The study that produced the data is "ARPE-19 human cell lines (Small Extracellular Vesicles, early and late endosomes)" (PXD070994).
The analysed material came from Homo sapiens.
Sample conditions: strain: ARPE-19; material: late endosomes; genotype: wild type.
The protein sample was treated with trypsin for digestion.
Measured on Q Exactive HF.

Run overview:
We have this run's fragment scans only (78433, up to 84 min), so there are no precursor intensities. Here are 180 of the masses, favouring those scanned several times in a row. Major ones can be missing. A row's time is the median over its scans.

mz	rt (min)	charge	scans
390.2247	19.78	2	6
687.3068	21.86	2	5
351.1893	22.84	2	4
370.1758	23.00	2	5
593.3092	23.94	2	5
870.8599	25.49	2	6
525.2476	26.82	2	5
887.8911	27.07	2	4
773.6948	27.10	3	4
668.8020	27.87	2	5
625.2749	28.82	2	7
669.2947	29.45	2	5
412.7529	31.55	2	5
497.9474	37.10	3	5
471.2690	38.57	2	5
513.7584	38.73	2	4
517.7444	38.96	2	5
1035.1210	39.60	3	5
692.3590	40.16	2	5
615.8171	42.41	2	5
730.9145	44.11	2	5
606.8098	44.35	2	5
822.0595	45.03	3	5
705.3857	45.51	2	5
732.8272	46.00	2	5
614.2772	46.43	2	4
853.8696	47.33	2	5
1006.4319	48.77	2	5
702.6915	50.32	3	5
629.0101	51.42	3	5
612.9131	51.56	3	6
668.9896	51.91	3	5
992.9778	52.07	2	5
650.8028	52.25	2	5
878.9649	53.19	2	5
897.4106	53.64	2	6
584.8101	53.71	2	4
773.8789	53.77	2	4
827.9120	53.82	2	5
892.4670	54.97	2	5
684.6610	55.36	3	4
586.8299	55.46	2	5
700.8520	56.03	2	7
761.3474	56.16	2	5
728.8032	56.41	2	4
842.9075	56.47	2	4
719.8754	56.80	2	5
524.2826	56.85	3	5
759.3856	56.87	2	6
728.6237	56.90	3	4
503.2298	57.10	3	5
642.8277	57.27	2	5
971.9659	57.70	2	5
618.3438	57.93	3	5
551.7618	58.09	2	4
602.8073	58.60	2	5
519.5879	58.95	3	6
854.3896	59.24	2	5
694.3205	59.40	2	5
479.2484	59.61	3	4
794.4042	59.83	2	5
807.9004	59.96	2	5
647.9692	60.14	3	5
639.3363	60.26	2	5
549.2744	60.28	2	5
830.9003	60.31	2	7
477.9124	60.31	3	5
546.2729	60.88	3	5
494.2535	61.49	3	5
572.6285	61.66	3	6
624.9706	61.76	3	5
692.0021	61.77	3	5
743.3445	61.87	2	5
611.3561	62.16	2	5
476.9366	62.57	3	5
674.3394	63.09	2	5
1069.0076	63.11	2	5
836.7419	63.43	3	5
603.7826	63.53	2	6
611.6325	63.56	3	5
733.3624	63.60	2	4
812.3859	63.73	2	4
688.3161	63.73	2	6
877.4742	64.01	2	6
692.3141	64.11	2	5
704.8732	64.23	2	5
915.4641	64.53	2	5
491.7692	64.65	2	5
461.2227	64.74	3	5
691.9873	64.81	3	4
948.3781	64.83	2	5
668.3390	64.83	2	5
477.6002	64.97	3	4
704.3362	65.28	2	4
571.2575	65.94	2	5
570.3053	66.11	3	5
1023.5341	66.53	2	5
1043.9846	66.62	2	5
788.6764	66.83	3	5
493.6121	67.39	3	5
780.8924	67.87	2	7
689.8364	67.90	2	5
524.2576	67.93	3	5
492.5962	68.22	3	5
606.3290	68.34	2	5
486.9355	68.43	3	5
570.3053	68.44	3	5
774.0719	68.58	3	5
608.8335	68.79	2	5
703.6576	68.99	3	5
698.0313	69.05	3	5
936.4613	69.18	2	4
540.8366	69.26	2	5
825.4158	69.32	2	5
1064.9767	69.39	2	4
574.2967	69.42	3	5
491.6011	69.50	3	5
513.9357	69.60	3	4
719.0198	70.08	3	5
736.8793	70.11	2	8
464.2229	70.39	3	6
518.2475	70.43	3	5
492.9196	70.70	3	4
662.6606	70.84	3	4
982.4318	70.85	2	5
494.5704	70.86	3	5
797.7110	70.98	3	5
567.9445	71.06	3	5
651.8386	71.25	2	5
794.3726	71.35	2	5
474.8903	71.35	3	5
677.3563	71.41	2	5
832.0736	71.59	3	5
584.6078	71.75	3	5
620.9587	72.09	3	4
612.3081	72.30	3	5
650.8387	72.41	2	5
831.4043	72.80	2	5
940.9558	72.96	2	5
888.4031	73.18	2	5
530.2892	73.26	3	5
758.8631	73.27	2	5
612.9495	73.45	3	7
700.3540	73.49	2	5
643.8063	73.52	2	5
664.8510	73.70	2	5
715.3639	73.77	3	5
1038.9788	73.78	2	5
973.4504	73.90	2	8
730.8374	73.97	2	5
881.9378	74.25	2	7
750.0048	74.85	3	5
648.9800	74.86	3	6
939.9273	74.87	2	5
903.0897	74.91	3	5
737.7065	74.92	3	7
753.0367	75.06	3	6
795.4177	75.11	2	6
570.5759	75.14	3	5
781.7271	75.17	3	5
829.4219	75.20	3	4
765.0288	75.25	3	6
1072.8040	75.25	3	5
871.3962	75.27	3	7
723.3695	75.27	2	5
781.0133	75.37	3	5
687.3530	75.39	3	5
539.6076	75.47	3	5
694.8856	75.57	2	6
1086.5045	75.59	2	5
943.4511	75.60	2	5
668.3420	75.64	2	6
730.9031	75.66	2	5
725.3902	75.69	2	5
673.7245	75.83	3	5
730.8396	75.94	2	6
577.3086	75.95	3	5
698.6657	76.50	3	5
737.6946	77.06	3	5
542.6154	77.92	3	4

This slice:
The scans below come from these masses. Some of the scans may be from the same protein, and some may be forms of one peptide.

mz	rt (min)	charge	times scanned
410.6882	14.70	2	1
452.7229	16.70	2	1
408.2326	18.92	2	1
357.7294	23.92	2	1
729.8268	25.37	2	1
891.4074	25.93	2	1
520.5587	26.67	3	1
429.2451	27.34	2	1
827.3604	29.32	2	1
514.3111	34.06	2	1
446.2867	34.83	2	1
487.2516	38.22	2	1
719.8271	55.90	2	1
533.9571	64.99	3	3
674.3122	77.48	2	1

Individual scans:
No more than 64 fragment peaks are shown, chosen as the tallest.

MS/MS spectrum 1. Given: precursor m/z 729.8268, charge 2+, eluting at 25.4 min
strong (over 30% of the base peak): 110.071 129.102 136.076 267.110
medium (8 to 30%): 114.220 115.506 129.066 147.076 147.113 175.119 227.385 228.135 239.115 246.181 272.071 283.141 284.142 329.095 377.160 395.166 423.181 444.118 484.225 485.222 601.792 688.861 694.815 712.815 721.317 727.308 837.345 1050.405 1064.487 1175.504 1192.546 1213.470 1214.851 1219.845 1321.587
Proposed sequence: HEQNID(-18.01)C(+57.02)GGGYVK
Match probability: 85%
Assigned peaks:
110.071 imm. H
129.102 y1-H2O+
136.076 imm. Y
147.113 y1+
228.135 internal NI
239.115 a2+
246.181 y2+
267.110 b2+
377.160 b3-H2O+
395.166 b3+
721.317 precursor-NH3++
837.345 y8+
1050.405 b10+
1064.487 y10+
1175.504 y11-NH3+
1192.546 y11+
1213.470 b11+
1321.587 y12+

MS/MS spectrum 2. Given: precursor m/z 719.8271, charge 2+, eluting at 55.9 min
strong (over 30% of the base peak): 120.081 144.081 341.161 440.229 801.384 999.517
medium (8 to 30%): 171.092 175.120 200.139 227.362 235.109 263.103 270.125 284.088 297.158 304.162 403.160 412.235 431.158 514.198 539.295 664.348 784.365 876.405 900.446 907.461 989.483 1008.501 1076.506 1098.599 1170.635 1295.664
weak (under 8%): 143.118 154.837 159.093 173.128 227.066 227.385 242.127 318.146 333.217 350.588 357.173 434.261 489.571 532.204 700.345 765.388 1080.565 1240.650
Proposed sequence: EN(-17.03)GFTGWTETSVK
Match probability: 70%
Assigned peaks:
120.081 imm. F
159.093 imm. W
227.066 b2+
284.088 b3+
333.217 y3+
403.160 a4+
431.158 b4+
434.261 y4+
514.198 b5-H2O+
532.204 b5+
664.348 y6+
907.461 y8+
1008.501 y9+

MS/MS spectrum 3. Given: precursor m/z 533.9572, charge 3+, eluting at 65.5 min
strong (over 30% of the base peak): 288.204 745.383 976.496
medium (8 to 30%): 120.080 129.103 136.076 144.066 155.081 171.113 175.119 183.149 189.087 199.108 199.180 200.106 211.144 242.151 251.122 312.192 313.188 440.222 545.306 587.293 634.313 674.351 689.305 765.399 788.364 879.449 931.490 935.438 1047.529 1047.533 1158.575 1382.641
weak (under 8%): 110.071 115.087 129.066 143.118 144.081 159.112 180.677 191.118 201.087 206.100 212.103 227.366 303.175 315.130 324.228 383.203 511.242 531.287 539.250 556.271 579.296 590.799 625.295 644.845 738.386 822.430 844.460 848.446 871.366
Proposed sequence: TPLLQAPGGPHQDLR
Match probability: 99%
Assigned peaks:
110.071 imm. H
155.081 internal PG
171.113 a2+
175.119 y1+
183.149 internal PL-CO
199.108 b2+
211.144 internal PL
212.103 internal PGG
242.151 internal LQ
288.204 y2+
312.192 b3+
313.188 internal LQA
324.228 internal PLL
383.203 y6++
440.222 y8++
531.287 y4+
579.296 y11-H2O++
644.845 y12++
765.399 y6+
822.430 y7+
879.449 y8+
976.496 y9+
1047.533 y10+
1158.575 y11-NH3+

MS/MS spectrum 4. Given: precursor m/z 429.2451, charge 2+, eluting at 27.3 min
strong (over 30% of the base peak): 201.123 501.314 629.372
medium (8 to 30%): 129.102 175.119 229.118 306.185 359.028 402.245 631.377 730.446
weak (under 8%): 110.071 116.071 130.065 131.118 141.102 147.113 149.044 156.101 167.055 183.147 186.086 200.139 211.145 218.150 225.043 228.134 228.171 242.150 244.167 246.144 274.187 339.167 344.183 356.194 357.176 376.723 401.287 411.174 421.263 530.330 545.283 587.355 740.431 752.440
Proposed sequence: DLQVQVR
Match probability: 99%
Assigned peaks:
175.119 y1+
200.139 internal QV-CO
201.123 a2+
228.134 internal QV
229.118 b2+
242.150 internal LQ
274.187 y2+
339.167 b3-H2O+
356.194 internal QVQ
357.176 b3+
402.245 y3+
501.314 y4+
629.372 y5+

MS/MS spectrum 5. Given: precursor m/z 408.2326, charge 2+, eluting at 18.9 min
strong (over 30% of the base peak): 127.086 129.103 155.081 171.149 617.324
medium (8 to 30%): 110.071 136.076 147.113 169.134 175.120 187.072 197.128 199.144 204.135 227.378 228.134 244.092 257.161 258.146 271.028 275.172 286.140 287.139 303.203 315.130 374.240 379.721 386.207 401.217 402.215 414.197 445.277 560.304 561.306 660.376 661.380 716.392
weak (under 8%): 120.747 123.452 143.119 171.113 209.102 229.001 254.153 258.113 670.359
Proposed sequence: VVGDAAVGK
Match probability: 99%
Assigned peaks:
129.103 y1-H2O+
147.113 y1+
171.149 a2+
199.144 b2+
204.135 y2+
228.134 internal AVG
244.092 internal GDA
303.203 y3+
315.130 internal GDAA
374.240 y4+
445.277 y5+
560.304 y6+
617.324 y7+
716.392 y8+

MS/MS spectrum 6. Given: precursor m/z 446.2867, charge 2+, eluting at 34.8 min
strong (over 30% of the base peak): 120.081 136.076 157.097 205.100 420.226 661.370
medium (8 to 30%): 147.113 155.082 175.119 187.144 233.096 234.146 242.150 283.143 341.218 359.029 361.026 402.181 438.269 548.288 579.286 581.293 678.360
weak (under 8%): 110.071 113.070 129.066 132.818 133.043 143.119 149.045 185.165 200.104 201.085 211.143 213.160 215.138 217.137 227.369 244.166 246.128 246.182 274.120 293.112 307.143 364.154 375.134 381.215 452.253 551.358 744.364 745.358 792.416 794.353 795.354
Proposed sequence: AGLVLPPPK
Match probability: 90%
Assigned peaks:
129.066 b2+
147.113 y1+
242.150 b3+
244.166 y2+
341.218 b4+
438.269 y4+
551.358 b6+

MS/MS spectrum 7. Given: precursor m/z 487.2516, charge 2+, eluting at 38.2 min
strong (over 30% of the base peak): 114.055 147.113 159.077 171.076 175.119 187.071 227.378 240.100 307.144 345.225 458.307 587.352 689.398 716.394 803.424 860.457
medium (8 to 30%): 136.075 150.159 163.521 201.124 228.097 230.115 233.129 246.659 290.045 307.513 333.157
Proposed sequence: (+42.01)-AGSEELGLR
Match probability: 99%
Assigned peaks:
114.055 b1+
171.076 b2+
175.119 y1+
230.115 a3+
240.100 b3-H2O+
345.225 y3+
458.307 y4+
587.352 y5+
716.394 y6+
803.424 y7+

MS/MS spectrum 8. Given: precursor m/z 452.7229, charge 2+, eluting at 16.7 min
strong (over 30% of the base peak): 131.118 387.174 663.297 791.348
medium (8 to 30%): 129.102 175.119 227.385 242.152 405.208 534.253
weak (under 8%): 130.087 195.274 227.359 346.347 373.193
Proposed sequence: IQEETER
Match probability: 99%
Assigned peaks:
175.119 y1+
242.152 b2+
387.174 y6-H2O++
405.208 y3+
534.253 y4+
663.297 y5+
791.348 y6+

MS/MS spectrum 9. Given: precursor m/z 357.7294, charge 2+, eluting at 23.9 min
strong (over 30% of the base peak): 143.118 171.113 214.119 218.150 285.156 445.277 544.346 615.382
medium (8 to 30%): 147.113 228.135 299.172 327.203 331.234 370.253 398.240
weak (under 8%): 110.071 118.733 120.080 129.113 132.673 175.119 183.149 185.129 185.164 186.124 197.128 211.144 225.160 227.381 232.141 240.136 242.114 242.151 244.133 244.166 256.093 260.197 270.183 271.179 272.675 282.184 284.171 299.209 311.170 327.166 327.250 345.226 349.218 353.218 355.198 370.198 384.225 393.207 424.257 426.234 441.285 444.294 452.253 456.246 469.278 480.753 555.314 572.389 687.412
Proposed sequence: VAVNLAK
Match probability: 99%
Assigned peaks:
143.118 a2+
147.113 y1+
171.113 b2+
185.129 internal LA
186.124 internal VN-CO
214.119 internal VN
218.150 y2+
228.135 internal NL
270.183 b3+
272.675 y5++
285.156 internal AVN
299.172 internal NLA
327.203 internal VNL
331.234 y3+
349.218 precursor-NH3++
384.225 b4+
398.240 internal AVNL
445.277 y4+
544.346 y5+
615.382 y6+

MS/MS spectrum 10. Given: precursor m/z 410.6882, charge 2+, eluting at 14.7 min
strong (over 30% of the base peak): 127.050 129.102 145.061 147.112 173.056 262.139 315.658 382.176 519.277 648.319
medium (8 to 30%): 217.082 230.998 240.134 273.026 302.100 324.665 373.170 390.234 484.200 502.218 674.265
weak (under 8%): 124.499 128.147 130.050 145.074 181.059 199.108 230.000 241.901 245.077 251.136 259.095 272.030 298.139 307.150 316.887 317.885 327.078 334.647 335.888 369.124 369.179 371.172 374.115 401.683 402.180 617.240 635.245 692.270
Proposed sequence: GDEEKDK
Match probability: 99%
Assigned peaks:
129.102 y1-H2O+
145.061 a2+
147.112 y1+
173.056 b2+
217.082 internal DE-CO
245.077 internal DE
251.136 y4-H2O++
259.095 internal EE
262.139 y2+
302.100 b3+
315.658 y5-H2O++
324.665 y5++
373.170 y6-H2O++
382.176 y6++
390.234 y3+
401.683 precursor-H2O++
502.218 internal DEEK
519.277 y4+
648.319 y5+
674.265 b6+

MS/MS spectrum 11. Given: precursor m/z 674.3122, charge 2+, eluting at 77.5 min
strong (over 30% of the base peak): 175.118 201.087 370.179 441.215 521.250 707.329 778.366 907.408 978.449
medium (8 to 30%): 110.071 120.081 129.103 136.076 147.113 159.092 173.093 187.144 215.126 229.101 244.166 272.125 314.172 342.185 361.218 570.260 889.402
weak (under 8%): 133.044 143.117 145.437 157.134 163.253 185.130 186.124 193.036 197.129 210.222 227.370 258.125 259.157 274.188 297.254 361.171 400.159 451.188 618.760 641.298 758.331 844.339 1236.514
Proposed sequence: C(+39.99)LIAEAWC(+57.02)SVR
Match probability: 70%
Assigned peaks:
133.044 imm. C(cam)
157.134 internal IA-CO
159.092 imm. W
173.093 internal AE-CO
175.118 y1+
185.130 internal IA
201.087 internal AE
229.101 a2+
258.125 internal AW
272.125 internal AEA
274.188 y2+
314.172 internal IAE
342.185 a3+
361.218 y3+
370.179 b3+
441.215 b4+
521.250 y4+
570.260 b5+
641.298 b6+
707.329 y5+
778.366 y6+
889.402 y7-H2O+
907.408 y7+
978.449 y8+

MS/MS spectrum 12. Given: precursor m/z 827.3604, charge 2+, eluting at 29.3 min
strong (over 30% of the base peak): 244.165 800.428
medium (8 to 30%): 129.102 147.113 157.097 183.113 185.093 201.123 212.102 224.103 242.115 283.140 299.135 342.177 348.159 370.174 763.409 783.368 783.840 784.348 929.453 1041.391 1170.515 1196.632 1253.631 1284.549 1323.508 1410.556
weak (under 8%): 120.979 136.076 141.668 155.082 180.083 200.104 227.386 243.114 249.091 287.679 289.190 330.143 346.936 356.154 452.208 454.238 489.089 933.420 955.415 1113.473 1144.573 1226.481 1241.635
Proposed sequence: SPGGAGGGASGDGGFYDPK
Match probability: 99%
Assigned peaks:
129.102 y1-H2O+
136.076 imm. Y
147.113 y1+
155.082 internal PG
157.097 a2+
185.093 b2+
212.102 internal PGG
224.103 b3-H2O+
242.115 b3+
244.165 y2+
283.140 internal PGGA
299.135 b4+
342.177 a5+
370.174 b5+
783.368 y7+
783.840 y18++
784.348 y18++ isotope
955.415 y9+
1113.473 y11+
1170.515 y12+
1284.549 y14+
1410.556 b17+

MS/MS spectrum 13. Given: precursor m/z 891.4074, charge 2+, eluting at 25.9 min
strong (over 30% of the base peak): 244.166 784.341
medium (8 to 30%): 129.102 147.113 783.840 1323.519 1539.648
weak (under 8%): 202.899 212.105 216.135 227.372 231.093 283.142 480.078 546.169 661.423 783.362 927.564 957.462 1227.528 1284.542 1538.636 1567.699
Against scan 12, this peptide measures about 128.09 Da heavier. The peaks in common include scan 12's y1+, y2+, y7+, y14+ and y18++. Shifted by that mass: scan 12's b17+ to 1538.636 (b18+ here).
Proposed sequence: KSPGGAGGGASGDGGFYDPK
Match probability: 90%
Assigned peaks:
129.102 y1-H2O+
147.113 y1+
216.135 b2+
244.166 y2+
783.362 y7+
783.840 y18++
1227.528 y13+
1284.542 y14+
1538.636 b18+

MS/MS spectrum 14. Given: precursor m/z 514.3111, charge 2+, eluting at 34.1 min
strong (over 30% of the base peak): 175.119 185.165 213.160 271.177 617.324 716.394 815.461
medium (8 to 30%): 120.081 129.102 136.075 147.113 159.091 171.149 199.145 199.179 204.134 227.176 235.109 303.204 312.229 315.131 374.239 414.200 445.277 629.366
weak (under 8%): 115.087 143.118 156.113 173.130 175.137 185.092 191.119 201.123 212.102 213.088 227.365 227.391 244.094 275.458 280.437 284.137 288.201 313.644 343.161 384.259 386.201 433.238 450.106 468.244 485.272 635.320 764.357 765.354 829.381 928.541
Relative to scan 5, this peptide measures about 212.16 Da heavier. Shared peaks include that scan's y1+, y2+, y3+, y4+, y5+, y7+ and y8+.
Proposed sequence: VLVVGDAAVGK
Match probability: 99%
Assigned peaks:
129.102 y1-H2O+
147.113 y1+
171.149 internal VV-CO
185.165 a2+
199.145 internal VV
204.134 y2+
213.160 b2+
244.094 internal GDA
303.204 y3+
312.229 b3+
315.131 internal GDAA
343.161 internal VGDA
374.239 y4+
445.277 y5+
617.324 y7+
716.394 y8+
815.461 y9+
928.541 y10+

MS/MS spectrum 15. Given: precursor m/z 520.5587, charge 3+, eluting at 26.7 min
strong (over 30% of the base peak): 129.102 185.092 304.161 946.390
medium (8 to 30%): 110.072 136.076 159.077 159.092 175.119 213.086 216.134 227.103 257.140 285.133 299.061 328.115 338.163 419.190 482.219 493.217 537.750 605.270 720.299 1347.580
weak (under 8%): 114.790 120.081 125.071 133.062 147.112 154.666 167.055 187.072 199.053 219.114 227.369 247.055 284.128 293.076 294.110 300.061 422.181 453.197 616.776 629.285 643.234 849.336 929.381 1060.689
Proposed sequence: DPDASKPEDWDER
Match probability: 99%
Assigned peaks:
159.077 internal AS
159.092 imm. W
175.119 y1+
185.092 a2+
187.072 internal DA
213.086 b2+
216.134 internal SK
227.103 internal PE
304.161 y2+
328.115 b3+
419.190 y3+
482.219 y12+++
537.750 y8++
605.270 y4+
616.776 y10++
643.234 internal PEDWD
720.299 y5+
849.336 y6+
946.390 y7+
1347.580 y11+

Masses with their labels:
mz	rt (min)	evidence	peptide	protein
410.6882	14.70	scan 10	GDEEKDK	CALR
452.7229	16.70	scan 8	IQEETER	TCIRG1
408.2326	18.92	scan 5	VVGDAAVGK	RAB29
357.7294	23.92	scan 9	VAVNLAK	GPR108
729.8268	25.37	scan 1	HEQNID(-18.01)C(+57.02)GGGYVK	CALR
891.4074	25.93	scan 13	KSPGGAGGGASGDGGFYDPK	NECTIN2
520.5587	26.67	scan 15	DPDASKPEDWDER	CALR
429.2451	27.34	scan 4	DLQVQVR	GPR108
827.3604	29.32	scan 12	SPGGAGGGASGDGGFYDPK	NECTIN2
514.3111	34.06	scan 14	VLVVGDAAVGK	RAB29
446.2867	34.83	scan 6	AGLVLPPPK	TCIRG1
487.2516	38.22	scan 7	(+42.01)-AGSEELGLR	BCL2L12
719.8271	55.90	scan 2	EN(-17.03)GFTGWTETSVK (uncertain)	RAB29, if the peptide is right
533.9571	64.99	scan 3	TPLLQAPGGPHQDLR	TCIRG1
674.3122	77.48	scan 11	C(+39.99)LIAEAWC(+57.02)SVR (uncertain)	TCIRG1, if the peptide is right

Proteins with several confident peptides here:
- Scans 1, 10 and 15: 3 peptides of Calreticulin (CALR, P27797). These scans cover residues 58-64, 99-111 and 210-222 of its 417 residues.
- Scans 3, 6 and 8: 3 peptides of V-type proton ATPase 116 kDa subunit a 3 (TCIRG1, Q13488). These scans cover residues 75-83, 97-103 and 152-166 of its 830 residues. Scan 11 may belong here too.
- Scans 4 and 9: 2 peptides of Protein GPR108 (GPR108, Q9NPR9). These scans cover residues 123-129 and 434-440 of its 543 residues.
- Scans 5 and 14: 2 peptides of Ras-related protein Rab-7L1 (RAB29, O14966). These scans cover residues 10-20 of its 203 residues. Scan 2 may belong here too.
- Scans 12 and 13: 2 peptides of Isoform Alpha of Nectin-2 (NECTIN2, Q92692-2). These scans cover residues 392-411 of its 479 residues.